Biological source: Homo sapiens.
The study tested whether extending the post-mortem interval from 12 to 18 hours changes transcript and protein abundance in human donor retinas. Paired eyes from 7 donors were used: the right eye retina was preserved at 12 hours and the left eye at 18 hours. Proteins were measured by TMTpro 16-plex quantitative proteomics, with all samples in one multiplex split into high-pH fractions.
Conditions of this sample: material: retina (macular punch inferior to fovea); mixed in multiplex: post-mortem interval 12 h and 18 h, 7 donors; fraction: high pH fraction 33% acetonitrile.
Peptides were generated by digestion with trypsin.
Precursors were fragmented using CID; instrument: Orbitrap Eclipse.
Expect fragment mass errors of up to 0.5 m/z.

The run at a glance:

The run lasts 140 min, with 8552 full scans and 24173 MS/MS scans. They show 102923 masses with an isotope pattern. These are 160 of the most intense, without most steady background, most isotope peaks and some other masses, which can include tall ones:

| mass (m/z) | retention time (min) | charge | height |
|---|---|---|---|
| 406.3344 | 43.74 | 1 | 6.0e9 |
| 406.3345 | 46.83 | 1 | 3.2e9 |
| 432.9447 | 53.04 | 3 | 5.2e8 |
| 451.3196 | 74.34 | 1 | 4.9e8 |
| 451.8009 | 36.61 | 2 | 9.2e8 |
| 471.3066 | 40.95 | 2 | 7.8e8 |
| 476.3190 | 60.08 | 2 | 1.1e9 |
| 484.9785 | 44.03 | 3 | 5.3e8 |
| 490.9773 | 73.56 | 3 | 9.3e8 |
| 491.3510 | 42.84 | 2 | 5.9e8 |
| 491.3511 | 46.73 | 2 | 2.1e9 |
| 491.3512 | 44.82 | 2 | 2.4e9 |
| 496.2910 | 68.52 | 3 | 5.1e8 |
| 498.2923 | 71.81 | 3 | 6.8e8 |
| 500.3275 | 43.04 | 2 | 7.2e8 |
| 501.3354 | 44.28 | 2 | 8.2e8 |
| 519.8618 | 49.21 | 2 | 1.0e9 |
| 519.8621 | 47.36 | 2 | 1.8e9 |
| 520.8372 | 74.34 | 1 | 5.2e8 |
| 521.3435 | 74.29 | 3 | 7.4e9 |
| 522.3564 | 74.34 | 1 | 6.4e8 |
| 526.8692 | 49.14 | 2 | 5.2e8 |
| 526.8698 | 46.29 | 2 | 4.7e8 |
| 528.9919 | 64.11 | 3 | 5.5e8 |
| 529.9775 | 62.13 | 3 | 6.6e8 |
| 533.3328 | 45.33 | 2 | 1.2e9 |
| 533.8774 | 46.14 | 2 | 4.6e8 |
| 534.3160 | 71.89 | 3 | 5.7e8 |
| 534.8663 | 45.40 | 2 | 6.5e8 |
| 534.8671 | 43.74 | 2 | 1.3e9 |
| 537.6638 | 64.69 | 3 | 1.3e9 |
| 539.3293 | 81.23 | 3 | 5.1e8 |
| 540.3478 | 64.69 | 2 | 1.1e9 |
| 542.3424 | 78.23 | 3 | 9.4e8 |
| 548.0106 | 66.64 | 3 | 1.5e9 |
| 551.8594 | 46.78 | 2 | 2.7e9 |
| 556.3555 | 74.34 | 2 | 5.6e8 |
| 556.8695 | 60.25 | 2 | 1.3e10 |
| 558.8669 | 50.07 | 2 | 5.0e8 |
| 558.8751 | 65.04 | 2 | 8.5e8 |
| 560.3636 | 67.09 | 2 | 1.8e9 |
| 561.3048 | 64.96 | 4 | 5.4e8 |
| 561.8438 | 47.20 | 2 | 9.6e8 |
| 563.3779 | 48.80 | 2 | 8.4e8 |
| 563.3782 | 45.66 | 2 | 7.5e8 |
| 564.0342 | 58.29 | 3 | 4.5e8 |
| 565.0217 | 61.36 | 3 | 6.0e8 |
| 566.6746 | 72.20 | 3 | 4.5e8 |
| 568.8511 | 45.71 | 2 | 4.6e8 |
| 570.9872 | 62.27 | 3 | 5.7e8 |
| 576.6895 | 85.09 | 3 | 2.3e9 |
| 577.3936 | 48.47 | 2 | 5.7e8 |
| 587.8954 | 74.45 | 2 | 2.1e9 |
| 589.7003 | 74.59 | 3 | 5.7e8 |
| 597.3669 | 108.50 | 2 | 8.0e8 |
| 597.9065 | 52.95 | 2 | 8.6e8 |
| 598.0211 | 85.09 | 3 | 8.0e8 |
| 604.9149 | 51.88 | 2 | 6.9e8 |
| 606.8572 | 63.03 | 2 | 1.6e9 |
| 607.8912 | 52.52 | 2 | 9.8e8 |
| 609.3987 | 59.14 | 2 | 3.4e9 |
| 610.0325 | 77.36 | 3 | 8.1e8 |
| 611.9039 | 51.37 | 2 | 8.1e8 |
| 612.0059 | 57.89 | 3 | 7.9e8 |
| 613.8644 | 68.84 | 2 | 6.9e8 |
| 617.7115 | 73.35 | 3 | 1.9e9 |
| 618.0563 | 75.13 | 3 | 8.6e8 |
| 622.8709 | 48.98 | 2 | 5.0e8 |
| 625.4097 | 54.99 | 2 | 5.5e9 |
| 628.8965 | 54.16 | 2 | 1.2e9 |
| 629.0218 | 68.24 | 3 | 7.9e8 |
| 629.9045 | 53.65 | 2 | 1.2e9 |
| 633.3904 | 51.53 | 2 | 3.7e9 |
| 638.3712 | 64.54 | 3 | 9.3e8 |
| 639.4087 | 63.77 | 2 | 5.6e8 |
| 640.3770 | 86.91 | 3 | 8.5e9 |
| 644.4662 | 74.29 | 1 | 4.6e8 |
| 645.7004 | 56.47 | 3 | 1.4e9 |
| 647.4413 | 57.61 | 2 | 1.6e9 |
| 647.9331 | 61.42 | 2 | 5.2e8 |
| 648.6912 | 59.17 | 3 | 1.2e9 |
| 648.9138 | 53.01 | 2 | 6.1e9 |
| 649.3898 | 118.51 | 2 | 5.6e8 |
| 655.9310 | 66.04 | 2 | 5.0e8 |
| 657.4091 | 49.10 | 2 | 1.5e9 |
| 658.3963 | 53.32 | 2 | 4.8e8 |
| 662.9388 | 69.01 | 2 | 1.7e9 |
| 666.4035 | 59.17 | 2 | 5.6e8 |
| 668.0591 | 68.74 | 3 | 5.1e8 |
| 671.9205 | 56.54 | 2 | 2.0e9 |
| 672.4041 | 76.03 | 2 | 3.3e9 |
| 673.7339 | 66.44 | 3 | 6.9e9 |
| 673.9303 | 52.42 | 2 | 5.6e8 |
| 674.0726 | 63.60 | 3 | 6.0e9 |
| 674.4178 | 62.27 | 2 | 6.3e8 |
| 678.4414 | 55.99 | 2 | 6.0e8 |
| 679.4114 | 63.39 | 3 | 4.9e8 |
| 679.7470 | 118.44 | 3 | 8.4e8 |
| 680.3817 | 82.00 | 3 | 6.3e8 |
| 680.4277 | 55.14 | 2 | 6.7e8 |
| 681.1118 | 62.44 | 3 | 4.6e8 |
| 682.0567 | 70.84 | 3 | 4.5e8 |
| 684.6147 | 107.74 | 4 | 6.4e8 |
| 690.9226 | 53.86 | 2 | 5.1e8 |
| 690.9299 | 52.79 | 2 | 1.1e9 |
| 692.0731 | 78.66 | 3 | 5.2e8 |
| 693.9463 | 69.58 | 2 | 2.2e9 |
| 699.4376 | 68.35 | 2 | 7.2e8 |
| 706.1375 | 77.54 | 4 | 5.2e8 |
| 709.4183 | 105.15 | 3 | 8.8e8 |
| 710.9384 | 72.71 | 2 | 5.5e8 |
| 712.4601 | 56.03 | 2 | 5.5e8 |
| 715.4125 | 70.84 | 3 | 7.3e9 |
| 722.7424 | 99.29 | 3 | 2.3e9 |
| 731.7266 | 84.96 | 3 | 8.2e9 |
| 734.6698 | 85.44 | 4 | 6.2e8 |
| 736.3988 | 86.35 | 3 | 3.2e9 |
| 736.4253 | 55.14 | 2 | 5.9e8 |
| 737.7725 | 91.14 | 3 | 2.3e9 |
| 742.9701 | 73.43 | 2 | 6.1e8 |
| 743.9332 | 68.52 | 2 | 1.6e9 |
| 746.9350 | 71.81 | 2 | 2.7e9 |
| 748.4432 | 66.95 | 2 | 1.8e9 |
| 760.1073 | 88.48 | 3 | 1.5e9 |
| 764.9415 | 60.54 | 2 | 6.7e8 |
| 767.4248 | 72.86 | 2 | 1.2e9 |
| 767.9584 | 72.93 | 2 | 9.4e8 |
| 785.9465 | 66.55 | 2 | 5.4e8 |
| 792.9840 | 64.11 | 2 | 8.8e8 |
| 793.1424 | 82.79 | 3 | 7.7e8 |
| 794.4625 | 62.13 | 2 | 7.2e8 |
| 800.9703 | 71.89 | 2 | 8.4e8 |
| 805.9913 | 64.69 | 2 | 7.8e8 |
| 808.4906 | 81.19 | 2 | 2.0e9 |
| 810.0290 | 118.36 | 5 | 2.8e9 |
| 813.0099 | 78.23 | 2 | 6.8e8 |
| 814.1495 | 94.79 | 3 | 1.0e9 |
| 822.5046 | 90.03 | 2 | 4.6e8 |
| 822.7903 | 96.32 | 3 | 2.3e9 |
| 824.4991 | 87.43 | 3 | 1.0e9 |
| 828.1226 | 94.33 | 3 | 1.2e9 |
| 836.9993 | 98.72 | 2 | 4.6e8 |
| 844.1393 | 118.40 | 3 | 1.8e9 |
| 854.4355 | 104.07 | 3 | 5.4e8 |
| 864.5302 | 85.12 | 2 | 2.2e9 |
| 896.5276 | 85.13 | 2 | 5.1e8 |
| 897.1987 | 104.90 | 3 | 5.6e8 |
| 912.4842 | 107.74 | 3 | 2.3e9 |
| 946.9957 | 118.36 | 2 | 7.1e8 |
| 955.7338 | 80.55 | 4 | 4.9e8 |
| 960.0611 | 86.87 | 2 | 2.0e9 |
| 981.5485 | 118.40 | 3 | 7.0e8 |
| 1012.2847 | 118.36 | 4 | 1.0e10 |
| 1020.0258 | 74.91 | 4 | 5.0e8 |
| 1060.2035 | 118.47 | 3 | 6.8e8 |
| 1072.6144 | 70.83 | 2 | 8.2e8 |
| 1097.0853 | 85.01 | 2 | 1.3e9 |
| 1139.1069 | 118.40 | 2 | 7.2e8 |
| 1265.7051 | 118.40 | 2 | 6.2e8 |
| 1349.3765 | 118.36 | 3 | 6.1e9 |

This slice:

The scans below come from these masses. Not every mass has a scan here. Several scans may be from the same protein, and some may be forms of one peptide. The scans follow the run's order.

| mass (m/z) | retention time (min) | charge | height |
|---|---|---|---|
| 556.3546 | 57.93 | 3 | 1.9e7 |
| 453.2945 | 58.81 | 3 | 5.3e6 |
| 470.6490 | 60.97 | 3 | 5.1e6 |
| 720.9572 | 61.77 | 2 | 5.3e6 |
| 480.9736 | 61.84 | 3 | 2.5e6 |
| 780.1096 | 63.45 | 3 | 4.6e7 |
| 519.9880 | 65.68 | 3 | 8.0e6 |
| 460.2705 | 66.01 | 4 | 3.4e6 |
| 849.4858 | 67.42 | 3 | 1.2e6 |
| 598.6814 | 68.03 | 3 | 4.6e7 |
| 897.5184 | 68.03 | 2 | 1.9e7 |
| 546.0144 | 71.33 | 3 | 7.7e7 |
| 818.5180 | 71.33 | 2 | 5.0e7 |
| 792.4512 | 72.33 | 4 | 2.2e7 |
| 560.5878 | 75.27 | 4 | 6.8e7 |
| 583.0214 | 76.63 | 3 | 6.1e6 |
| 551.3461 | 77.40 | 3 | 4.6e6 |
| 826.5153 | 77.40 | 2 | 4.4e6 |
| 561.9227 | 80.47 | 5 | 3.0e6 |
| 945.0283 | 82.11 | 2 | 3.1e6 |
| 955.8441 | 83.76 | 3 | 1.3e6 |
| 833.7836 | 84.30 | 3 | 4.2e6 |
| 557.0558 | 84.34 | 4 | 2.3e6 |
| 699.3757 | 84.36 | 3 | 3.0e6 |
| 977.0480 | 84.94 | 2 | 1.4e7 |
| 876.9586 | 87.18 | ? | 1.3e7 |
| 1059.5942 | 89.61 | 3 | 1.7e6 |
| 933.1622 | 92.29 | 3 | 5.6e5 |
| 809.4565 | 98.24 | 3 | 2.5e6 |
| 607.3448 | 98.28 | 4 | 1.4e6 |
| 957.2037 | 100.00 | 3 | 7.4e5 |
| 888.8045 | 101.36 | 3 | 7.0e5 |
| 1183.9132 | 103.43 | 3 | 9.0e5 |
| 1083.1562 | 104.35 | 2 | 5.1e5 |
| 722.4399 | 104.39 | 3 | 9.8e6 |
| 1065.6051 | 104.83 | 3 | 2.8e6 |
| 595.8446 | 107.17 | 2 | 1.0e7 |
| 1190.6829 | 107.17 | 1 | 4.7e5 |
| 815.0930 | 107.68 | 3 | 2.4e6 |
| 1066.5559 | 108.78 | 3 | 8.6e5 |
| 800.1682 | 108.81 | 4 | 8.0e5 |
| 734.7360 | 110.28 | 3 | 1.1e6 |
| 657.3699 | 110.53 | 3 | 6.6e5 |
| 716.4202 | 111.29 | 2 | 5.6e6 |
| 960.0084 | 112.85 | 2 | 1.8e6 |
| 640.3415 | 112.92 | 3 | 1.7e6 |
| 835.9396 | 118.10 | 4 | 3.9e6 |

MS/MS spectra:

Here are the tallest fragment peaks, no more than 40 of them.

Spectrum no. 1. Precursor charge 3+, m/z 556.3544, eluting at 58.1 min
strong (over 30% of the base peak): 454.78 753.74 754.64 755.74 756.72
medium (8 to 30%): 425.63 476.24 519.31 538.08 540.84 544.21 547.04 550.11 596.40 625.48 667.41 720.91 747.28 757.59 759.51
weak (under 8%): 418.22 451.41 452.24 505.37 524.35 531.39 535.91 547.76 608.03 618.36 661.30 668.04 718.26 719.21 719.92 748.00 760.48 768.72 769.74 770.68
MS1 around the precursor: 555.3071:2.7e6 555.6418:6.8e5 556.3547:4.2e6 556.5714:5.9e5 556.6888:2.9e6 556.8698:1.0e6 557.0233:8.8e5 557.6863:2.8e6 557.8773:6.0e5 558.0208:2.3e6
Interpreted peaks: y4 476.24; y5(2+) 454.78; y6(2+) 519.31; y8(2+) 625.48; b1 418.22; b2 531.39; b4 759.51; b5(2+) 596.40; b8(2+) 747.28; b4 M+1 760.48
Proposed sequence: [+304.2071]-IIVEK[+304.2071]PFGR (99%)
Source protein: Glucose-6-phosphate 1-dehydrogenase (G6PD, P11413)

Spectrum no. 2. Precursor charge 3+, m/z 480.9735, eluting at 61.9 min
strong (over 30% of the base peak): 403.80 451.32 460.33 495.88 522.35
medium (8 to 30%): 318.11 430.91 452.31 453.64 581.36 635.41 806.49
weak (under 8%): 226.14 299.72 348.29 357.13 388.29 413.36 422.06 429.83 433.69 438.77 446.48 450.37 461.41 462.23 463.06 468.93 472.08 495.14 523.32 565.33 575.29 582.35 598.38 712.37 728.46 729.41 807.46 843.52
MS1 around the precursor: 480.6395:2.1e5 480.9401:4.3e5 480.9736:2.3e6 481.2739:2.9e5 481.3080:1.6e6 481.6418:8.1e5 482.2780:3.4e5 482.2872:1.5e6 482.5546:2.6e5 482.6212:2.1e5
Interpreted peaks: y1 451.32; y1(2+) 226.14; y2 522.35; y3 635.41; y3(2+) 318.11; y5(2+) 430.91; b2 581.36; b4 806.49; b4(2+) 403.80; b5(2+) 460.33; b6(2+) 495.88; y5-NH3 843.52; y1 M+1 452.31; y2 M+1 523.32; b2 M+1 582.35; b4 M+1 807.46
Proposed sequence: [+304.2071]-YIPQLAK[+304.2071] (90%); [+304.2071]-YLPQLAK[+304.2071] (5%)
Source protein: Glutaminase kidney isoform, mitochondrial (GLS, O94925) (or a close relative)

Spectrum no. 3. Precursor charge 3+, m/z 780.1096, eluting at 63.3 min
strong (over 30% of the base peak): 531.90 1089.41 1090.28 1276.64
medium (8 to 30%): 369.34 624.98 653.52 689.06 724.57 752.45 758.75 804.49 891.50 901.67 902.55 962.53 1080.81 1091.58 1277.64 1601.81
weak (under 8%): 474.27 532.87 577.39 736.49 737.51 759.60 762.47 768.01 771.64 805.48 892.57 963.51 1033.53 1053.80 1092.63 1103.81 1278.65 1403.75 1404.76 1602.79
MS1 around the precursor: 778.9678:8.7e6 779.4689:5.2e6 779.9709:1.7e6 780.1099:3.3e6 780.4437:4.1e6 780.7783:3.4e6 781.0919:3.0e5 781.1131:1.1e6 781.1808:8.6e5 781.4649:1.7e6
Interpreted peaks: y7 804.49; y8 891.50; y9 962.53; y10 1033.53; y12 1276.64; y15 1601.81; b1 737.51; b1(2+) 369.34; b3(2+) 474.27; b4(2+) 531.90; b5(2+) 624.98; b6(2+) 653.52; b7(2+) 689.06; b8(2+) 724.57; b9(2+) 768.01; b12(2+) 901.67; y7 M+1 805.48; y9 M+1 963.51; y12 M+1 1277.64; y15 M+1 1602.79
Proposed sequence: [+304.2071]-K[+304.2071]PIDWGAASPAVQSFR (99%)
Source protein: Gamma-crystallin S (CRYGS, P22914)

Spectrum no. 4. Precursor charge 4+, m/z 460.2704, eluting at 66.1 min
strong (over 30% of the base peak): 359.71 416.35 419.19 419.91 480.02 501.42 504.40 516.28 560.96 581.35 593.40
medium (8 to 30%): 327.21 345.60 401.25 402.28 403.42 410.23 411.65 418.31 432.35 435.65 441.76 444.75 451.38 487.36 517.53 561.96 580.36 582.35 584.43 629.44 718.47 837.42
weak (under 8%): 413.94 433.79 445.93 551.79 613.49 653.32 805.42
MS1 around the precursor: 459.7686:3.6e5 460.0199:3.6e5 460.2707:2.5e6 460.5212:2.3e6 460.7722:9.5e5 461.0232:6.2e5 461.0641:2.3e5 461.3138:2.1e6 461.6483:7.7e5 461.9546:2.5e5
Interpreted peaks: y3 401.25; y4 516.28; y5 653.32; y5(2+) 327.21; y7 837.42; y7(2+) 419.19; y9(2+) 504.40; y10(2+) 560.96; y11(2+) 629.44; b1 418.31; b2 581.35; b3 718.47; b3(2+) 359.71; b4(2+) 416.35; b5(2+) 444.75; b6(2+) 501.42; b8(2+) 593.40; b9(3+) 441.76; b10(3+) 480.02; y10-H2O(2+) 551.79; b8-H2O(2+) 584.43; b2 M+1 582.35
Proposed sequence: [+304.2071]-LYHLGLPSHDLLR (99%)
Source protein: Isoform 1 of Sterile alpha motif domain-containing protein 11 (SAMD11, Q96NU1-1) (or a close relative)

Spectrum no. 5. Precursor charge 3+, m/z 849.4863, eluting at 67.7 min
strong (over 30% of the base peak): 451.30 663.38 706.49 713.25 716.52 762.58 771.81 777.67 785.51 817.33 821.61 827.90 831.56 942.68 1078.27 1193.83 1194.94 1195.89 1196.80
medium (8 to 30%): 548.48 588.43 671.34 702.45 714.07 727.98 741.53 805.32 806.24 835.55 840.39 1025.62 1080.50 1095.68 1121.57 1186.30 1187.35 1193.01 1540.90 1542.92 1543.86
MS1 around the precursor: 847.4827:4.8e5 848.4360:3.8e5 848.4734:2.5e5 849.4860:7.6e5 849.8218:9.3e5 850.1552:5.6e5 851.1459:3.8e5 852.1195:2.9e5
Interpreted peaks: y1 451.30; y4 1095.68; y4(2+) 548.48; y8(2+) 713.25; y13(3+) 663.38; y15(2+) 1078.27; b5 762.58; b8 1121.57
Proposed sequence: [+304.2071]-SPAAMFLVGEGSPDK[+304.2071]K[+304.2071] (85%)
Source protein: Tubby-related protein 1 (TULP1, O00294)

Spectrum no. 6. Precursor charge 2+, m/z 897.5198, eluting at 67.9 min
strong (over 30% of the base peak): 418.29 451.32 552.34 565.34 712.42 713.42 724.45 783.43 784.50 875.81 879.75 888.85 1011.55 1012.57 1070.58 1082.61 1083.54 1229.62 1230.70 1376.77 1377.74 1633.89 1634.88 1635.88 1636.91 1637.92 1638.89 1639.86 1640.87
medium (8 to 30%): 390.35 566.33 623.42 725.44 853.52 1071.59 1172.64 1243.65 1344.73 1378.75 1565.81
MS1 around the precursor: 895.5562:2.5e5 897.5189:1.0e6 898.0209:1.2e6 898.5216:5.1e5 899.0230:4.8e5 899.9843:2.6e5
Interpreted peaks: y1 451.32; y2 552.34; y3 623.42; y4 724.45; y5 853.52; y7 1011.55; y8 1082.61; y9 1229.62; y10 1376.77; b1 418.29; b2 565.34; b3 712.42; b4 783.43; b7 1070.58; a1 390.35; precursor-H2O(2+) 888.85; b2 M+1 566.33; b3 M+1 713.42; y4 M+1 725.44; b4 M+1 784.50; y7 M+1 1012.57; y8 M+1 1083.54; y9 M+1 1230.70; y10 M+1 1377.74
Proposed sequence: [+304.2071]-IFFAGTETATK[+304.2071] (99%)
Source protein: Amine oxidase [flavin-containing] A (MAOA, P21397)

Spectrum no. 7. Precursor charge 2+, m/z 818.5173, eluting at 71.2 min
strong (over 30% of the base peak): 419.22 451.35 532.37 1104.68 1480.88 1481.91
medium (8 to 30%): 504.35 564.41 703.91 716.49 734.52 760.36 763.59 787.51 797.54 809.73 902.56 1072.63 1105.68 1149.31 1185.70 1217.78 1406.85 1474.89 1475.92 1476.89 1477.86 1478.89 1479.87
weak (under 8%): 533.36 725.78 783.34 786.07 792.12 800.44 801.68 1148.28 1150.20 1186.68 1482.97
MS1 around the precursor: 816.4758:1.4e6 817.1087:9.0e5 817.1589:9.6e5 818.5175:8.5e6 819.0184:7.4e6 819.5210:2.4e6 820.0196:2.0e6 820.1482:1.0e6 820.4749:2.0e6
Interpreted peaks: y1 451.35; y2 564.41; y4 734.52; y8 1104.68; y9 1217.78; b1 419.22; b2 532.37; b6 902.56; b8 1072.63; b9 1185.70; b5-H2O 797.54; a2 504.35; a5 787.51; b4 or y4-H2O 716.49; precursor-H2O(2+) 809.73; b2 M+1 533.36; y8 M+1 1105.68; b9 M+1 1186.68
Proposed sequence: [+304.2071]-NLPSVSGLLK[+304.2071] (99%)
Source protein: Amine oxidase [flavin-containing] A (MAOA, P21397)

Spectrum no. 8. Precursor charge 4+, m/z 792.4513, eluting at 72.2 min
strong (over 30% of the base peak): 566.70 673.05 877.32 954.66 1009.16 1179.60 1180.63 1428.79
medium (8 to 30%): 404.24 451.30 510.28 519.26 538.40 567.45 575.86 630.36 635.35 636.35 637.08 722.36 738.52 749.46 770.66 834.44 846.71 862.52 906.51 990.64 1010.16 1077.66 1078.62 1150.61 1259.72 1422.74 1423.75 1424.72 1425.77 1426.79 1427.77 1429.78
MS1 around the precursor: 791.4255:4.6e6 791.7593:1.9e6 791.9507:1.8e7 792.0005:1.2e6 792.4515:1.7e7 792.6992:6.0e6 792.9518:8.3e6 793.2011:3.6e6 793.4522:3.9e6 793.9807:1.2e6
Interpreted peaks: y1 451.30; y2 538.40; y10 1259.72; y10(2+) 630.36; y11(2+) 846.71; y14(2+) 1009.16; y14(3+) 673.05; b3 635.35; b8 1150.61; b8(2+) 575.86; b11(2+) 738.52; b12(2+) 954.66; y6-H2O 834.44; y17-H2O(2+) 1180.63
Proposed sequence: [+304.2071]-LGC[+57.0215]PGFTLPEVK[+304.2071]PNPVEGGASK[+304.2071] (90%)
Source protein: Glutamate--cysteine ligase catalytic subunit (GCLC, P48506)

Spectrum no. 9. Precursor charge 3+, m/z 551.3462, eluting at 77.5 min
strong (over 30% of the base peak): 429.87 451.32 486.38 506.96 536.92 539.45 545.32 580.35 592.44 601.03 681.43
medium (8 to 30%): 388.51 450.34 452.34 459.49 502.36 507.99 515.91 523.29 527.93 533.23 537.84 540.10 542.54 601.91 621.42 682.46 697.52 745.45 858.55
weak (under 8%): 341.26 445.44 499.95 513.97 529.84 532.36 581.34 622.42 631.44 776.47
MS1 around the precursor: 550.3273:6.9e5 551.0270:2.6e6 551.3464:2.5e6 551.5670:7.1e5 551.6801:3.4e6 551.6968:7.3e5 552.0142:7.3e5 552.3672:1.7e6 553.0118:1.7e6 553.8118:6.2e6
Interpreted peaks: y1 451.32; y2 580.35; y3 681.43; y3(2+) 341.26; b2 532.36; b3 631.44; b4 745.45; b5 858.55; b5(2+) 429.87; b6(2+) 486.38; b7(2+) 536.92; y4-H2O 776.47; y5-H2O(2+) 445.44; y6-H2O(2+) 502.36; b7-H2O(2+) 527.93; b8-H2O(2+) 592.44; precursor-H2O(3+) 545.32; y1 M+1 452.34; y2 M+1 581.34; y3 M+1 682.46
Proposed sequence: [+304.2071]-NIVNLLTEK[+304.2071] (99%)
Source protein: ATP-binding cassette sub-family B member 6 (ABCB6, Q9NP58)

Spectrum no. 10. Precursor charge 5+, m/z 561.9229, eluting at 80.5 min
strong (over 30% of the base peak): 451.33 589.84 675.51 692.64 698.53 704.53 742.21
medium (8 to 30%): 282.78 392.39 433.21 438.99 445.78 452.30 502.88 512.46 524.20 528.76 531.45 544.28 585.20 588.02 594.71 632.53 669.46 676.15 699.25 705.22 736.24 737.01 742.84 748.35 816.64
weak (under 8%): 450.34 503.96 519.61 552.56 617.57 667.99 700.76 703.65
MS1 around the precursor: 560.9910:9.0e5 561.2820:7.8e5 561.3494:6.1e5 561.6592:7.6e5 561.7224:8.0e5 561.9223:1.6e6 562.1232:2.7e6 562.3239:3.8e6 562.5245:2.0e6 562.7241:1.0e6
Interpreted peaks: y1 451.33; y2(2+) 282.78; y9(2+) 700.76; y11(2+) 816.64; b5(2+) 531.45; b6(2+) 588.02; b7(2+) 667.99; b8(2+) 703.65; y1 M+1 452.30
Proposed sequence: [+304.2071]-AGK[+304.2071]PVIC[+57.0215]ATQM[+15.9949]LESMIK[+304.2071] (55%); [+304.2071]-AGK[+304.2071]PVIC[+57.0215]ATQMLESM[+15.9949]IK[+304.2071] (45%)
Source protein: Pyruvate kinase PKM (PKM, P14618)

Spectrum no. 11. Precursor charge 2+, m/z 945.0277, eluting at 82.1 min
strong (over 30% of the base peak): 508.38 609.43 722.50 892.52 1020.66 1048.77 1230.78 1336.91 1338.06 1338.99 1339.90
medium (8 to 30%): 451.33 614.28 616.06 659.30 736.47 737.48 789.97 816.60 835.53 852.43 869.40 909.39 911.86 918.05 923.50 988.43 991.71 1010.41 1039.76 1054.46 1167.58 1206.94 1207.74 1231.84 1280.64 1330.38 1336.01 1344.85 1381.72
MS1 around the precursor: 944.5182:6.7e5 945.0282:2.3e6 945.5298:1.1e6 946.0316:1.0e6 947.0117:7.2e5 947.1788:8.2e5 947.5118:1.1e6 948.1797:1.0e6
Interpreted peaks: y1 451.33; y2 508.38; y3 609.43; y4 722.50; y5 835.53; y6 892.52; y8 1020.66; y10 1230.78; y10(2+) 616.06; y11 1344.85; y13(2+) 789.97; b5 659.30; b7 869.40; b10 1054.46; b11 1167.58; b12 1280.64; b13 1381.72; b7-NH3 852.43; b8-NH3 923.50; y10 M+1 1231.84
Proposed sequence: FYAYNPLAGGLLTGK[+304.2071] (99%)
Source protein: Aflatoxin B1 aldehyde reductase member 2 (AKR7A2, O43488) (or a close relative)

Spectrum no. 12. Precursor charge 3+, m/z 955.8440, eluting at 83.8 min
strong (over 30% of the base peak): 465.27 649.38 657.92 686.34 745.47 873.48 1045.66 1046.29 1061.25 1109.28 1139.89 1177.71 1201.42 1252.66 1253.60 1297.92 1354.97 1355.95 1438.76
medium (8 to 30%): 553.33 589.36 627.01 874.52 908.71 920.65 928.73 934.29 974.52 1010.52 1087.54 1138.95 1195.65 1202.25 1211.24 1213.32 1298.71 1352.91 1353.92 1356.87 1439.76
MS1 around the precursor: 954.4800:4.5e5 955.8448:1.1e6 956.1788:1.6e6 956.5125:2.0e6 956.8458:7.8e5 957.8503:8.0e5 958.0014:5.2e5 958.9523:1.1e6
Interpreted peaks: y5 589.36; y7 745.47; y8 873.48; y9 1010.52; y11 1195.65; y12 1252.66; y12(2+) 627.01; y14 1438.76; y21(2+) 1109.28; y23(2+) 1201.42; b1 465.27; b3 649.38; b6 974.52; b7 1087.54; b15(2+) 928.73; b17(2+) 1061.25; b19(2+) 1138.95; b22(2+) 1297.92; y11-H2O 1177.71; y8 M+1 874.52; y12 M+1 1253.60; y14 M+1 1439.76
Proposed sequence: [+304.2071]-C[+57.0215]PSPPMINLISVGGQHQGVFGLPR (99%)
Source protein: Palmitoyl-protein thioesterase 1 (PPT1, P50897)

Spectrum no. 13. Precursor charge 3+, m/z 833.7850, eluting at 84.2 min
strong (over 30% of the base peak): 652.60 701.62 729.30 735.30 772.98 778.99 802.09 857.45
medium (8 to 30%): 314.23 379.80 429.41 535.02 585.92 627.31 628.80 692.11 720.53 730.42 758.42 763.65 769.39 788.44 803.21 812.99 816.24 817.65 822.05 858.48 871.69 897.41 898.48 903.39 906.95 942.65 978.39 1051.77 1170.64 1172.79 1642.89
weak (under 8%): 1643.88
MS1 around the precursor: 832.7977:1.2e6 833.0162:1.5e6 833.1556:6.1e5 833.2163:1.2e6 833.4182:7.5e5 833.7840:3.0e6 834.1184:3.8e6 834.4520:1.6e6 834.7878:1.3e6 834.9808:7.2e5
Interpreted peaks: y8 897.41; y12 1642.89; y12(2+) 822.05; y13(2+) 871.69; b4 627.31; b4(2+) 314.23; b5 758.42; b5(2+) 379.80; b6 857.45; b6(2+) 429.41; b9 1170.64; b9(2+) 585.92; b10(2+) 802.09; b10(3+) 535.02; b12(2+) 906.95; b13(2+) 942.65; b13(3+) 628.80; b14(2+) 978.39; b14(3+) 652.60; b15(2+) 1051.77; b15(3+) 701.62; b16(3+) 735.30; b17(3+) 778.99; y12-H2O(2+) 812.99; y11(2+) or b17-H2O(3+) 772.98; b6 M+1 858.48; y8 M+1 898.48; y12 M+1 1643.88
Proposed sequence: [+304.2071]-GAGHMVPTDK[+304.2071]PLAAFTMF (99%)
Source protein: Lysosomal protective protein (CTSA, P10619)

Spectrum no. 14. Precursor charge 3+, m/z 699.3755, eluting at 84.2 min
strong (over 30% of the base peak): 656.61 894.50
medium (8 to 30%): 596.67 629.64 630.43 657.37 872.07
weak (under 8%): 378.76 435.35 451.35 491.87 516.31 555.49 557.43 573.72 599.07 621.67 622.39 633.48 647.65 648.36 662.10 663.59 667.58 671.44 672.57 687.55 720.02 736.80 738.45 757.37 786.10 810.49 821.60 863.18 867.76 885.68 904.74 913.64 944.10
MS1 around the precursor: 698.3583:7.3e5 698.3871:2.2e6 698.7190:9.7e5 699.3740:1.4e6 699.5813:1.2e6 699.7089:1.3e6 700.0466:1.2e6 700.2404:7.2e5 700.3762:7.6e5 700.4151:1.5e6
Interpreted peaks: b11(2+) 786.10; b12(2+) 821.60; b13(2+) 872.07; b4-H2O 738.45
Proposed sequence: [+304.2071]-NSLHLLMETLNATTPH (99%)
Source protein: Unconventional myosin-Va (MYO5A, Q9Y4I1)

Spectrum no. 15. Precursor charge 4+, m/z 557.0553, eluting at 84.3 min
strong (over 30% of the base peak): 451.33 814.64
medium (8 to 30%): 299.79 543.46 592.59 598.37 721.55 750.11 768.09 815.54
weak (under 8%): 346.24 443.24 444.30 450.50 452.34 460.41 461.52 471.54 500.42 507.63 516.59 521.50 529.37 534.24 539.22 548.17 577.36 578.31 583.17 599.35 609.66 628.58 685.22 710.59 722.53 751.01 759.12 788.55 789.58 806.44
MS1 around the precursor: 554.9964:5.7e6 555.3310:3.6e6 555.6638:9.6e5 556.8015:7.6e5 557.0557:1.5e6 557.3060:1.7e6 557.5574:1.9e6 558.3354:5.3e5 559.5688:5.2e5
Interpreted peaks: y1 451.33; y2 598.37; y2(2+) 299.79; y10(2+) 768.09; b2 578.31; b4 806.44; b9(2+) 721.55; b10(2+) 750.11; b11(2+) 814.64; y1 M+1 452.34; y2 M+1 599.35
Proposed sequence: [+304.2071]-C[+57.0215]ILDLAHQWGEFK[+304.2071] (99%)
Source protein: Branched-chain-amino-acid aminotransferase, cytosolic (BCAT1, P54687)

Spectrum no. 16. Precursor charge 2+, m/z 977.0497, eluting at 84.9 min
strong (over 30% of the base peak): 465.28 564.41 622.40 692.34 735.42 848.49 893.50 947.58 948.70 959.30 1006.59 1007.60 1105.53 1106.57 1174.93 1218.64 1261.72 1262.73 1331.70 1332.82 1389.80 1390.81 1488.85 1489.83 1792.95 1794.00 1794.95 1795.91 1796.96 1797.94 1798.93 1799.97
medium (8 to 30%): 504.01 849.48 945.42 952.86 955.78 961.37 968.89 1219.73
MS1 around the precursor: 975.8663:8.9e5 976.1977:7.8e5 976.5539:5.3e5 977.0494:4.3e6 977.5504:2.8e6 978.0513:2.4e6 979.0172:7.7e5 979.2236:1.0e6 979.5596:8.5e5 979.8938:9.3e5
Interpreted peaks: y5 622.40; y6 735.42; y7 848.49; y8 947.58; y11 1261.72; y12 1389.80; y13 1488.85; b1 465.28; b2 564.41; b3 692.34; b5 893.50; b6 1006.59; b7 1105.53; b8 1218.64; b9 1331.70; precursor-NH3(2+) 968.89; y7 M+1 849.48; b7 M+1 1106.57; b8 M+1 1219.73; y11 M+1 1262.73; b9 M+1 1332.82; y13 M+1 1489.83
Proposed sequence: [+304.2071]-C[+57.0215]VQSNIVLLTQAFR (99%)
Source protein: Glutaminase kidney isoform, mitochondrial (GLS, O94925)

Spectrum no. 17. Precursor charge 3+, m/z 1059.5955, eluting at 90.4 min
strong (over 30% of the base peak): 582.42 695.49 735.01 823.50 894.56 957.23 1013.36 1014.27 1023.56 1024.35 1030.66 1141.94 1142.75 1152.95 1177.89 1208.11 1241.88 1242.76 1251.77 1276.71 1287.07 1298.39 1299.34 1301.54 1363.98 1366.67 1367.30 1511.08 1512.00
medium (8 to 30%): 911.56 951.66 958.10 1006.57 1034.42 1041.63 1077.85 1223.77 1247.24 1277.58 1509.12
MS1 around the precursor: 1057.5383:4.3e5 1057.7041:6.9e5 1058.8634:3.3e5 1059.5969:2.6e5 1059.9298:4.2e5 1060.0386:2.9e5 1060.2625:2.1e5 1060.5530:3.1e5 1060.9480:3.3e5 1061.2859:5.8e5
Interpreted peaks: y2 582.42; y3 695.49; y4 823.50; y5 894.56; y6 1023.56; b3 951.66; b8(2+) 735.01; b12(2+) 957.23; b14(2+) 1077.85; b15(2+) 1141.94; b16(2+) 1177.89; b17(2+) 1241.88; b18(2+) 1298.39; b19(2+) 1363.98; y6-NH3 1006.57; y13-H2O(2+) 911.56
Proposed sequence: [+304.2071]-TLK[+304.2071]PGTMMPEAFLQEAQIMK[+304.2071] (99%)
Source protein: Tyrosine-protein kinase Yes (YES1, P07947)

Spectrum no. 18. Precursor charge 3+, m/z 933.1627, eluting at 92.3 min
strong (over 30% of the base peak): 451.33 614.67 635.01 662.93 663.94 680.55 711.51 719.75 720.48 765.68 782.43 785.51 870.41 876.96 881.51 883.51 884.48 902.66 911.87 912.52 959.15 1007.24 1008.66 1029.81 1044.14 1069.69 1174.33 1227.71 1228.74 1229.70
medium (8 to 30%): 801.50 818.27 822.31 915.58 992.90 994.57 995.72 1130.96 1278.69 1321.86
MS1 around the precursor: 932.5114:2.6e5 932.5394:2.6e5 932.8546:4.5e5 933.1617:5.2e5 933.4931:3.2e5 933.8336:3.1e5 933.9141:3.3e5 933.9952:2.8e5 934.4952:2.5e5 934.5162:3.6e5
Interpreted peaks: y1 451.33; y3 711.51; y4 782.43; y5 881.51; y6 994.57; y12(2+) 876.96; b11(2+) 822.31; b12(2+) 902.66; b13(2+) 959.15; b14(2+) 1008.66; b15(2+) 1044.14; b17(2+) 1174.33; y16-H2O(2+) 1130.96
Proposed sequence: [+304.2071]-DVM[+15.9949]QNHLLQMLC[+57.0215]LVAMEK[+304.2071] (50%); [+304.2071]-DVMQNHLLQM[+15.9949]LC[+57.0215]LVAMEK[+304.2071] (35%)
Source protein: Glucose-6-phosphate 1-dehydrogenase (G6PD, P11413)

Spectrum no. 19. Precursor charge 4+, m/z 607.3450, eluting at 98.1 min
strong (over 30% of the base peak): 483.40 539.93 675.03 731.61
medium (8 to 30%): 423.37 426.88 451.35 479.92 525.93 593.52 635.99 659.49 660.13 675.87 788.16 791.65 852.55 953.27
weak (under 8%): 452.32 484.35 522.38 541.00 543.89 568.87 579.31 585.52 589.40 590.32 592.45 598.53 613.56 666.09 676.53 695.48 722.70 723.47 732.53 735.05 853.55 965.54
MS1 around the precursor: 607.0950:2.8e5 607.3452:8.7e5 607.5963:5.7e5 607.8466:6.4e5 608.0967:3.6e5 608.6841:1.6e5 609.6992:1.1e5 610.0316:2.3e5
Interpreted peaks: y1 451.35; y2 522.38; y3 579.31; y5(2+) 423.37; y6(2+) 479.92; y7(2+) 543.89; y9(2+) 675.03; y10(2+) 731.61; y11(2+) 788.16; y11(3+) 525.93; b5(2+) 426.88; b6 965.54; b6(2+) 483.40; b7(2+) 539.93; b8(2+) 613.56; b10(2+) 735.05; b11(2+) 791.65; b14(2+) 953.27; b5 or y12(2+) 852.55; y1 M+1 452.32
Proposed sequence: [+304.2071]-AYALELLFDQLHEGAK[+304.2071] (99%)
Source protein: Protein-L-isoaspartate(D-aspartate) O-methyltransferase (PCMT1, P22061)

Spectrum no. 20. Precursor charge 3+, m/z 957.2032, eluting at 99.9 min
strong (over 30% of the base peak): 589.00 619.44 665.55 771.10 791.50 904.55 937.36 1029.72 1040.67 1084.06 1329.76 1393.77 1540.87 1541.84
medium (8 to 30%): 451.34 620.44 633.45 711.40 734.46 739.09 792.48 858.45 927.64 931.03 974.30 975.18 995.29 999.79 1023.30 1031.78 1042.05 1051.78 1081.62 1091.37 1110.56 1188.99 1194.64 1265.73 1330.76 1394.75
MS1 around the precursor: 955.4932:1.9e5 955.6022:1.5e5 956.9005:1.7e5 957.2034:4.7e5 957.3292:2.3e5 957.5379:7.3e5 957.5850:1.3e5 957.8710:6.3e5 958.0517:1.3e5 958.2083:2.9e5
Interpreted peaks: y1 451.34; y3 619.44; y4 734.46; y5 791.50; y6 904.55; y10 1329.76; y10(2+) 665.55; y11(2+) 739.09; y16(2+) 974.30; b7 1081.62; b8 1194.64; b9 1265.73; b9(2+) 633.45; b10 1393.77; b11 1540.87; b11(2+) 771.10; y3 M+1 620.44; y10 M+1 1330.76; b10 M+1 1394.75; b11 M+1 1541.84
Proposed sequence: [+304.2071]-FETQLGTLAQFPNTLLGDPAK[+304.2071] (99%)
Source protein: Potassium voltage-gated channel subfamily A member 5 (KCNA5, P22460)

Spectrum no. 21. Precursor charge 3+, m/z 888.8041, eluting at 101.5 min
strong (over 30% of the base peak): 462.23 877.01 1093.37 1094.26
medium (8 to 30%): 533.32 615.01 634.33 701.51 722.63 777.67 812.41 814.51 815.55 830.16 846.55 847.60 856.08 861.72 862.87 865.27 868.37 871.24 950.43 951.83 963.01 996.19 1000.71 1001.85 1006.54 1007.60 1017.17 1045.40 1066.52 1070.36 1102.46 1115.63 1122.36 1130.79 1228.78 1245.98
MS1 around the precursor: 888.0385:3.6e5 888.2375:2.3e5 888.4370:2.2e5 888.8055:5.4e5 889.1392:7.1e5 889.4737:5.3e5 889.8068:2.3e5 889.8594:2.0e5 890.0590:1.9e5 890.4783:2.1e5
Interpreted peaks: y4 462.23; y5 533.32; y6 634.33; y9 1006.54; b4 701.51; b5 814.51; b6 1000.71; b7 1115.63; b8 1228.78; b10(2+) 722.63; b12(2+) 830.16; b14(2+) 951.83; b16(2+) 1066.52; b18(2+) 1130.79; b20(2+) 1245.98; b11-H2O(2+) 777.67; y10 or b17-H2O(2+) 1093.37; b6 M+1 1001.85
Proposed sequence: [+304.2071]-ALLVLWDINTQSNEETAGMVR (99%)
Source protein: Retinol dehydrogenase 10 (RDH10, Q8IZV5)

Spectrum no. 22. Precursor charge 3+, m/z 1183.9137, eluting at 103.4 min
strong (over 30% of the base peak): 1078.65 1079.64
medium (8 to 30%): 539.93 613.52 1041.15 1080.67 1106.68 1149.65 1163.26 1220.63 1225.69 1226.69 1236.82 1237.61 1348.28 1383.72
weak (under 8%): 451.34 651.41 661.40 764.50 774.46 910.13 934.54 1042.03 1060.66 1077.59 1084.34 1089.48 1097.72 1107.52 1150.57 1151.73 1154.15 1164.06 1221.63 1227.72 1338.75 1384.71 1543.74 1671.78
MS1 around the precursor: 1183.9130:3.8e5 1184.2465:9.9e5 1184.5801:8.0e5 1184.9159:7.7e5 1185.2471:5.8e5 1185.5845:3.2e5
Interpreted peaks: y1 451.34; y3 651.41; y4 764.50; y7 1078.65; y8 1225.69; y8(2+) 613.52; y9 1338.75; y15(2+) 1084.34; b3 661.40; b4 774.46; b5 934.54; b8 1149.65; b9 1220.63; b10 1383.72; b11 1543.74; b12 1671.78; b13(2+) 910.13; b15(2+) 1041.15; b16(2+) 1106.68; b17(2+) 1163.26; b16-H2O(2+) 1097.72; b17-H2O(2+) 1154.15; y7(2+) or b7(2+) 539.93; y18(2+) or b18(2+) 1236.82; y7 M+1 1079.64; b8 M+1 1150.57; b9 M+1 1221.63; y8 M+1 1226.69
Proposed sequence: [+304.2071]-VEQLC[+57.0215]SGAAYC[+57.0215]QFM[+15.9949]DMLFPGC[+57.0215]ISLK[+304.2071] (75%); [+304.2071]-VEQLC[+57.0215]SGAAYC[+57.0215]QFMDM[+15.9949]LFPGC[+57.0215]ISLK[+304.2071] (20%)
Source protein: Microtubule-associated protein RP/EB family member 2 (MAPRE2, Q15555)

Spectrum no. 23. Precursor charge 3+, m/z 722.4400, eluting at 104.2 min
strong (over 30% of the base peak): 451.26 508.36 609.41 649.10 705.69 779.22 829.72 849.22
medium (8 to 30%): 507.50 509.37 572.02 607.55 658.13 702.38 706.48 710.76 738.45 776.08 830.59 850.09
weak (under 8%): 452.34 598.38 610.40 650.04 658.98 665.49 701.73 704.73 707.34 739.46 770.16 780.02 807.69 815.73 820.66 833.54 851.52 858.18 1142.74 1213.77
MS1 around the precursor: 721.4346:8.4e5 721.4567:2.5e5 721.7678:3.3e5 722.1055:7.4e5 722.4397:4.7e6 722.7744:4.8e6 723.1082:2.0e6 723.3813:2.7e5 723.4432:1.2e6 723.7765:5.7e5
Interpreted peaks: y1 451.26; y2 508.36; y3 609.41; y4 738.45; y5 851.52; b6(2+) 507.50; b7 1142.74; b7(2+) 572.02; b8 1213.77; b8(2+) 607.55; b9(2+) 658.13; b11(2+) 779.22; b12(2+) 829.72; b13(2+) 858.18; y5-H2O 833.54; b8-H2O(2+) 598.38; b9-H2O(2+) 649.10; b10-H2O(2+) 705.69; b11-H2O(2+) 770.16; b12-H2O(2+) 820.66; b13-H2O(2+) 849.22; y1 M+1 452.34; y2 M+1 509.37; y3 M+1 610.40; y4 M+1 739.46
Proposed sequence: [+304.2071]-LLLQQLEATLETGK[+304.2071] (99%)
Source protein: N-alpha-acetyltransferase 25, NatB auxiliary subunit (NAA25, Q14CX7)

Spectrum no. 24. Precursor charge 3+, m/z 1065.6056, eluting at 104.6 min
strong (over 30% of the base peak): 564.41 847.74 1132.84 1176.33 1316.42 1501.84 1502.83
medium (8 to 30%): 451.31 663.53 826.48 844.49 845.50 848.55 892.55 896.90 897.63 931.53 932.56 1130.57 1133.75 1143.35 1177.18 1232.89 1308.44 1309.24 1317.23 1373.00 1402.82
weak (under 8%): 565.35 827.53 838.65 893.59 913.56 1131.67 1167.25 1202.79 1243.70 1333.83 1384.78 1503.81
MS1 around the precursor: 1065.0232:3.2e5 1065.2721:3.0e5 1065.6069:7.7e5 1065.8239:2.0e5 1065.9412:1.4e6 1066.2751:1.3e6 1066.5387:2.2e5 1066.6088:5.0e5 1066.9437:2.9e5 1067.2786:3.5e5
Interpreted peaks: y1 451.31; y2 564.41; y3 663.53; y5 892.55; y13(2+) 847.74; y14(2+) 896.90; y19(2+) 1132.84; y20(2+) 1176.33; y21(2+) 1232.89; b7 844.49; b8 931.53; b13 1402.82; b14 1501.84; b25(2+) 1316.42; b26(2+) 1373.00; y13-H2O(2+) 838.65; y20-H2O(2+) 1167.25; b8-H2O 913.56; b13-H2O 1384.78; b22-H2O(2+) 1143.35; b7-H2O or b16-H2O(2+) 826.48; y2 M+1 565.35; b7 M+1 845.50; y5 M+1 893.59; b8 M+1 932.56; b14 M+1 1502.83
Proposed sequence: TFQLQLLSPSSSIVPAFNTGTITQVIK[+304.2071] (90%)
Source protein: AP-1 complex subunit gamma-1 (AP1G1, O43747)

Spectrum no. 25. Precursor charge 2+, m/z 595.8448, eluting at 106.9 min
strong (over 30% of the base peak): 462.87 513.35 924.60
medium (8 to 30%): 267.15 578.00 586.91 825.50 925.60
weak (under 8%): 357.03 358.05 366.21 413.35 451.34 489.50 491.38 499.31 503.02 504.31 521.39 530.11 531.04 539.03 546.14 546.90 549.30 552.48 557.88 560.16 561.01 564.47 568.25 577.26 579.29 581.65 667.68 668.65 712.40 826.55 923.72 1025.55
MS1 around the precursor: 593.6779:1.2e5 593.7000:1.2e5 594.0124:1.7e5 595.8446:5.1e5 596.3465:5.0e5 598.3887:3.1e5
Interpreted peaks: y2 267.15; y3 366.21; b3 712.40; b4 825.50; b5 924.60; a2 521.39; precursor-H2O(2+) 586.91; b4 M+1 826.55; b5 M+1 925.60
Proposed sequence: [+304.2071]-LMYIVTF (99%)
Source protein: Retinol dehydrogenase 10 (RDH10, Q8IZV5)

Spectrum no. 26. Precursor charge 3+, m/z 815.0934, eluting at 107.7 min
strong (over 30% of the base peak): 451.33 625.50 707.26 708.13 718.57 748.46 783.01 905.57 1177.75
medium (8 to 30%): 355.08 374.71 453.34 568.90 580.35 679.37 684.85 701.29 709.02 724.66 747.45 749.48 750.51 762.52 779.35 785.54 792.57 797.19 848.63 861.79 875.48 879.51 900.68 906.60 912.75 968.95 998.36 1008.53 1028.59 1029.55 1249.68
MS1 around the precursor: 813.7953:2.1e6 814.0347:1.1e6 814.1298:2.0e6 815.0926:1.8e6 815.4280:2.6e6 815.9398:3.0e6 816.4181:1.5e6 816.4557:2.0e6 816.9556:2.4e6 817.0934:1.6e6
Interpreted peaks: y1 451.33; y2 580.35; y4 748.46; y4(2+) 374.71; y5 879.51; y6 1008.53; y10(2+) 747.45; b3 679.37; b8(2+) 568.90; b9 1249.68; b9(2+) 625.50; b10(2+) 718.57; b11(2+) 783.01; b12(2+) 848.63; y4 M+1 749.48
Proposed sequence: [+304.2071]-GMWASLDALWEMPAEK[+304.2071] (99%)
Source protein: CAAX prenyl protease 1 homolog (ZMPSTE24, O75844)

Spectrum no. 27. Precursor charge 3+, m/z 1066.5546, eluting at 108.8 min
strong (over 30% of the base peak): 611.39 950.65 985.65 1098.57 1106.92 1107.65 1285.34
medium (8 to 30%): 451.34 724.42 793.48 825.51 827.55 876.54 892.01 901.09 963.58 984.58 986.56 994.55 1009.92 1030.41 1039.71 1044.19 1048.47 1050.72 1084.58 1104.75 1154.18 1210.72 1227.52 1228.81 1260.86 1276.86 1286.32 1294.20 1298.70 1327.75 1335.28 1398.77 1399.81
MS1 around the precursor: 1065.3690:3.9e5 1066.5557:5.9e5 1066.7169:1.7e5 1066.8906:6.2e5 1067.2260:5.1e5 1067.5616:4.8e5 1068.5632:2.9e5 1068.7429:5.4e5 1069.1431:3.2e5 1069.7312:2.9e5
Interpreted peaks: y1 451.34; y2 611.39; y3 724.42; y4 825.51; y5 985.65; y6 1098.57; y7 1227.52; y8 1298.70; b4 793.48; b6 963.58; b9 1327.75; b10 1398.77; b13(2+) 901.09; b14(2+) 950.65; b17(2+) 1106.92; b20(2+) 1294.20; y7-NH3 1210.72; b12-H2O(2+) 827.55; b19-H2O(2+) 1228.81; b20-H2O(2+) 1285.34; b7 or b16(2+) 1050.72; y5 M+1 986.56; b10 M+1 1399.81
Proposed sequence: [+304.2071]-FVELGLSNYASWEVAEIC[+57.0215]TLC[+57.0215]K[+304.2071] (99%)
Source protein: Aflatoxin B1 aldehyde reductase member 2 (AKR7A2, O43488)

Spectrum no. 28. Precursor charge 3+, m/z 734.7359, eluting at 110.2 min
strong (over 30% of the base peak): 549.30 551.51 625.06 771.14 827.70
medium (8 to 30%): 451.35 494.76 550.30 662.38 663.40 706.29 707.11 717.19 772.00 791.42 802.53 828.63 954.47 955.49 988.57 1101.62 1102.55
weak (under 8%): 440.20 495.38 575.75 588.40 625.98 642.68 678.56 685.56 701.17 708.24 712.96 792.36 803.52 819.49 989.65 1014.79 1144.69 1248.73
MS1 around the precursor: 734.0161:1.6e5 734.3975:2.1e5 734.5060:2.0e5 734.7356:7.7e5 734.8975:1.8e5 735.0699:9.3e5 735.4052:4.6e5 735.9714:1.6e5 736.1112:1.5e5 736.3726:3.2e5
Interpreted peaks: y4 549.30; y5 662.38; y6 791.42; y7 954.47; y10(2+) 701.17; b5 802.53; b6 988.57; b8 1248.73; b8(2+) 625.06; b9(2+) 706.29; b10(2+) 771.14; b11(2+) 827.70; b14(2+) 1014.79; b4-H2O 685.56; b7(2+) or y8(2+) 551.51; y8 or b7 1101.62; y4 M+1 550.30; y5 M+1 663.40; y6 M+1 792.36; b5 M+1 803.52; y7 M+1 955.49; b6 M+1 989.65
Proposed sequence: [+304.2071]-VLEGVWIFYELPNYR (99%)
Source protein: Gamma-crystallin S (CRYGS, P22914)

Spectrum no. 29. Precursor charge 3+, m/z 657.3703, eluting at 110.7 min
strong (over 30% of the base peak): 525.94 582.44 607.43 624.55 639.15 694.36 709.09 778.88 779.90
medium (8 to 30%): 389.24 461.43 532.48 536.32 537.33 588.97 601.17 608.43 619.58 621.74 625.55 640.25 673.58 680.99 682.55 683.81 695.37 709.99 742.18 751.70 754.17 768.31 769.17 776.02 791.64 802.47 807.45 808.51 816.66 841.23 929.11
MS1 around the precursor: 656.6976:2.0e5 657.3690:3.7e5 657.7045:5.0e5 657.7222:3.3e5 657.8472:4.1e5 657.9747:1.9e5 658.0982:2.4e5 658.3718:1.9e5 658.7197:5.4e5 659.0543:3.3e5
Interpreted peaks: y3 389.24; y4 536.32; y5 607.43; y6 694.36; y7 807.45; y12(2+) 683.81; b9(2+) 639.15; b10(2+) 682.55; b12(2+) 791.64; b13(2+) 841.23; b10-H2O(2+) 673.58; b11-H2O(2+) 709.09; y4 M+1 537.33; y5 M+1 608.43; y6 M+1 695.37
Proposed sequence: [+304.2071]-VSLM[+15.9949]GLEILSAFVDR (90%)
Source protein: Isoform 3 of CLIP-associating protein 2 (CLASP2, O75122-3)

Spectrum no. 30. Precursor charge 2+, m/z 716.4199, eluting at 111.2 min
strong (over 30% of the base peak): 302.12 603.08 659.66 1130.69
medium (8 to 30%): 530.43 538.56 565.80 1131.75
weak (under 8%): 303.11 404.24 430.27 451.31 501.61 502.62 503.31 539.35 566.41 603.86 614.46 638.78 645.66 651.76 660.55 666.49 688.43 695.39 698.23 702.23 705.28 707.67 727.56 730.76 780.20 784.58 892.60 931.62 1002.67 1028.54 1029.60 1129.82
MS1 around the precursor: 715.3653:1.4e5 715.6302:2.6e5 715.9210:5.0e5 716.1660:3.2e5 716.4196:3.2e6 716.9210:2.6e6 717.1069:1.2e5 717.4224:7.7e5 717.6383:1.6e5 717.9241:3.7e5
Interpreted peaks: y2 302.12; y4 430.27; y10 1028.54; b1 404.24; b3 614.46; b4 727.56; b5 784.58; b7 1002.67; b9 1130.69; y10 M+1 1029.60; b9 M+1 1131.75
Proposed sequence: [+304.2071]-VPLIGFAGAPW (99%)
Source protein: Uroporphyrinogen decarboxylase (UROD, P06132)

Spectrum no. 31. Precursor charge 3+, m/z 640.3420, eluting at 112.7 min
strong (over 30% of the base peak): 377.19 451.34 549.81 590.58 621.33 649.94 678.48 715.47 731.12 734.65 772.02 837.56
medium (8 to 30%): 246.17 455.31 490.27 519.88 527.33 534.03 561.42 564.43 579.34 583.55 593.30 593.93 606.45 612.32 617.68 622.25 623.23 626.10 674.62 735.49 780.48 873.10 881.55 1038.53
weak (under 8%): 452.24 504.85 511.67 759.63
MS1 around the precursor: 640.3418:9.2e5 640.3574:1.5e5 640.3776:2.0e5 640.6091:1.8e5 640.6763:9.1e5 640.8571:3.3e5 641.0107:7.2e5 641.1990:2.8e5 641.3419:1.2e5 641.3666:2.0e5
Interpreted peaks: y2 246.17; y3 377.19; y4 490.27; y5 621.33; y7 881.55; b4 780.48; b5(2+) 455.31; b6 1038.53; b6(2+) 519.88; b7(2+) 593.30; b8(2+) 649.94; b9(2+) 715.47; b10(2+) 772.02; b11(2+) 837.56; b12(2+) 873.10; y9-H2O(2+) 561.42; y11-H2O(2+) 678.48
Proposed sequence: [+304.2071]-QLSFEEFIMLMAR (99%)
Source protein: Protein S100-A9 (S100A9, P06702)

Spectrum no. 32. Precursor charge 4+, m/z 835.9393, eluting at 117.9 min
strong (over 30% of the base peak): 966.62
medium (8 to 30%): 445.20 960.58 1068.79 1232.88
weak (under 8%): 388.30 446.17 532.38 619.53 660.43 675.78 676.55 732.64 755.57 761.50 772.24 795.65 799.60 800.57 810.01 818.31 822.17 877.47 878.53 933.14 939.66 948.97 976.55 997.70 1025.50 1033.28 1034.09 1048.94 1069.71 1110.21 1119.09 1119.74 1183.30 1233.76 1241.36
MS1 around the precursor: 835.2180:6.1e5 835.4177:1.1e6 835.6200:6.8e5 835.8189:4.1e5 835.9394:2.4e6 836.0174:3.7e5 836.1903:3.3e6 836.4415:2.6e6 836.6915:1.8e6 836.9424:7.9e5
Interpreted peaks: y4 445.20; y5 877.47; y12(2+) 795.65; y14(2+) 939.66; b12(2+) 933.14; b13(2+) 997.70; b15(2+) 1068.79; b16(2+) 1119.09; b17(2+) 1183.30; b18(2+) 1232.88; y4 M+1 446.17; y5 M+1 878.53
Proposed sequence: [+304.2071]-QFVQWDELLC[+57.0215]QLEAATQVK[+304.2071]PAEE (60%)
Source protein: Dynactin subunit 3 (DCTN3, O75935), if the peptide is right

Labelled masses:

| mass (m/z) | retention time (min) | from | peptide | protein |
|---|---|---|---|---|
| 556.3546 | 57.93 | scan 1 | [+304.2071]-IIVEK[+304.2071]PFGR | G6PD |
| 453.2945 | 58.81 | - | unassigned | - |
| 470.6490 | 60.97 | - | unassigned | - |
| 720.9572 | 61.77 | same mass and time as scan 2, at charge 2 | [+304.2071]-YIPQLAK[+304.2071] | GLS (or a close relative) |
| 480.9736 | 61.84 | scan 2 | [+304.2071]-YIPQLAK[+304.2071] | GLS (or a close relative) |
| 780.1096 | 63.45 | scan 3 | [+304.2071]-K[+304.2071]PIDWGAASPAVQSFR | CRYGS |
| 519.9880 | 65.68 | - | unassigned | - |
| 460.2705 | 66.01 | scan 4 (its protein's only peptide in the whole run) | [+304.2071]-LYHLGLPSHDLLR | SAMD11 (or a close relative) (rests on one peptide) |
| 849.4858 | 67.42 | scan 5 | [+304.2071]-SPAAMFLVGEGSPDK[+304.2071]K[+304.2071] | TULP1 |
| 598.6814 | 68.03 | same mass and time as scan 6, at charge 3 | [+304.2071]-IFFAGTETATK[+304.2071] | MAOA |
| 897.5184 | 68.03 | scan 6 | [+304.2071]-IFFAGTETATK[+304.2071] | MAOA |
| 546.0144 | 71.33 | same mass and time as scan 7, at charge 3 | [+304.2071]-NLPSVSGLLK[+304.2071] | MAOA |
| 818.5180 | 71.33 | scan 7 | [+304.2071]-NLPSVSGLLK[+304.2071] | MAOA |
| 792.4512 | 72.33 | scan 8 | [+304.2071]-LGC[+57.0215]PGFTLPEVK[+304.2071]PNPVEGGASK[+304.2071] | GCLC |
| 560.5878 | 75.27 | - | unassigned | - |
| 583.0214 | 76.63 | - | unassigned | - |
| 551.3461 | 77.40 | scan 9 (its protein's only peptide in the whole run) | [+304.2071]-NIVNLLTEK[+304.2071] | ABCB6 (rests on one peptide) |
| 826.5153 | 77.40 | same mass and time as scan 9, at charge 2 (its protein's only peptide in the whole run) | [+304.2071]-NIVNLLTEK[+304.2071] | ABCB6 (rests on one peptide) |
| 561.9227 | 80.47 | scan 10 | [+304.2071]-AGK[+304.2071]PVIC[+57.0215]ATQM[+15.9949]LESMIK[+304.2071] (site uncertain) | PKM |
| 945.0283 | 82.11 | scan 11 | FYAYNPLAGGLLTGK[+304.2071] | AKR7A2 (or a close relative) |
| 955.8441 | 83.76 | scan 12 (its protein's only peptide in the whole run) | [+304.2071]-C[+57.0215]PSPPMINLISVGGQHQGVFGLPR | PPT1 (rests on one peptide) |
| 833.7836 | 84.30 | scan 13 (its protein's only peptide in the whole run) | [+304.2071]-GAGHMVPTDK[+304.2071]PLAAFTMF | CTSA (rests on one peptide) |
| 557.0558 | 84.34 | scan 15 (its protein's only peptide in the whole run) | [+304.2071]-C[+57.0215]ILDLAHQWGEFK[+304.2071] | BCAT1 (rests on one peptide) |
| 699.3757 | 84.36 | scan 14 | [+304.2071]-NSLHLLMETLNATTPH | MYO5A |
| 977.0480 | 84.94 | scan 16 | [+304.2071]-C[+57.0215]VQSNIVLLTQAFR | GLS |
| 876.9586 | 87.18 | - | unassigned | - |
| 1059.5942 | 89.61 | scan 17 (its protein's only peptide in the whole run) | [+304.2071]-TLK[+304.2071]PGTMMPEAFLQEAQIMK[+304.2071] | YES1 (rests on one peptide) |
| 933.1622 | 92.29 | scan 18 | [+304.2071]-DVM[+15.9949]QNHLLQMLC[+57.0215]LVAMEK[+304.2071] (site uncertain) | G6PD |
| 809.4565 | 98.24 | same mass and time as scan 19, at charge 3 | [+304.2071]-AYALELLFDQLHEGAK[+304.2071] | PCMT1 |
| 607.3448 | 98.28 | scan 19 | [+304.2071]-AYALELLFDQLHEGAK[+304.2071] | PCMT1 |
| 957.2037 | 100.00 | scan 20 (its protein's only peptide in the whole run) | [+304.2071]-FETQLGTLAQFPNTLLGDPAK[+304.2071] | KCNA5 (rests on one peptide) |
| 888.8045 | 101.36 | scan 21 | [+304.2071]-ALLVLWDINTQSNEETAGMVR | RDH10 |
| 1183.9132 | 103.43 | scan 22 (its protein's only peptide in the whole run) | [+304.2071]-VEQLC[+57.0215]SGAAYC[+57.0215]QFM[+15.9949]DMLFPGC[+57.0215]ISLK[+304.2071] (site uncertain) | MAPRE2 (rests on one peptide) |
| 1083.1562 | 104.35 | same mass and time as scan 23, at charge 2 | [+304.2071]-LLLQQLEATLETGK[+304.2071] | NAA25 |
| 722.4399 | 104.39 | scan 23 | [+304.2071]-LLLQQLEATLETGK[+304.2071] | NAA25 |
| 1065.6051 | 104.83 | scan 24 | TFQLQLLSPSSSIVPAFNTGTITQVIK[+304.2071] | AP1G1 |
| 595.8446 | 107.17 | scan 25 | [+304.2071]-LMYIVTF | RDH10 |
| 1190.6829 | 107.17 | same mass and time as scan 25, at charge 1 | [+304.2071]-LMYIVTF | RDH10 |
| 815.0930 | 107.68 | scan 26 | [+304.2071]-GMWASLDALWEMPAEK[+304.2071] | ZMPSTE24 |
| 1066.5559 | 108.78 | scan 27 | [+304.2071]-FVELGLSNYASWEVAEIC[+57.0215]TLC[+57.0215]K[+304.2071] | AKR7A2 |
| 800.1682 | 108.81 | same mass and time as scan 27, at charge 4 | [+304.2071]-FVELGLSNYASWEVAEIC[+57.0215]TLC[+57.0215]K[+304.2071] | AKR7A2 |
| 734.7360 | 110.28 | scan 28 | [+304.2071]-VLEGVWIFYELPNYR | CRYGS |
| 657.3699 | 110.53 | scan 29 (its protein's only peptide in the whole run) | [+304.2071]-VSLM[+15.9949]GLEILSAFVDR | CLASP2 (rests on one peptide) |
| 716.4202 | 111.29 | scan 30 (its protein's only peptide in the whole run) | [+304.2071]-VPLIGFAGAPW | UROD (rests on one peptide) |
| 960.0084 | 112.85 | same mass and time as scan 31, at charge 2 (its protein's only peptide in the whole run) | [+304.2071]-QLSFEEFIMLMAR | S100A9 (rests on one peptide) |
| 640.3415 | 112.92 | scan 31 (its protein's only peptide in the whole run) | [+304.2071]-QLSFEEFIMLMAR | S100A9 (rests on one peptide) |
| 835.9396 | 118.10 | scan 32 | [+304.2071]-QFVQWDELLC[+57.0215]QLEAATQVK[+304.2071]PAEE (uncertain) | DCTN3, if the peptide is right |

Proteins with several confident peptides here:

- Scans 1 and 18: 2 peptides of Glucose-6-phosphate 1-dehydrogenase (G6PD, P11413). These scans cover residues 167-175 and 258-275 of its 515 residues.
- Scans 2 and 16: 2 peptides of Glutaminase kidney isoform, mitochondrial (GLS, O94925). These scans cover residues 203-216 and 249-255 of its 669 residues. 1 of the peptides could also come from a close relative.
- Scans 3 and 28: 2 peptides of Gamma-crystallin S (CRYGS, P22914). These scans cover residues 132-146 and 159-174 of its 178 residues.
- Scans 6 and 7: 2 peptides of Amine oxidase [flavin-containing] A (MAOA, P21397). These scans cover residues 430-440 and 494-503 of its 527 residues.
- Scans 11 and 27: 2 peptides of Aflatoxin B1 aldehyde reductase member 2 (AKR7A2, O43488). These scans cover residues 165-186 and 222-236 of its 359 residues. 1 of the peptides could also come from a close relative.
- Scans 21 and 25: 2 peptides of Retinol dehydrogenase 10 (RDH10, Q8IZV5). These scans cover residues 61-81 and 292-298 of its 341 residues.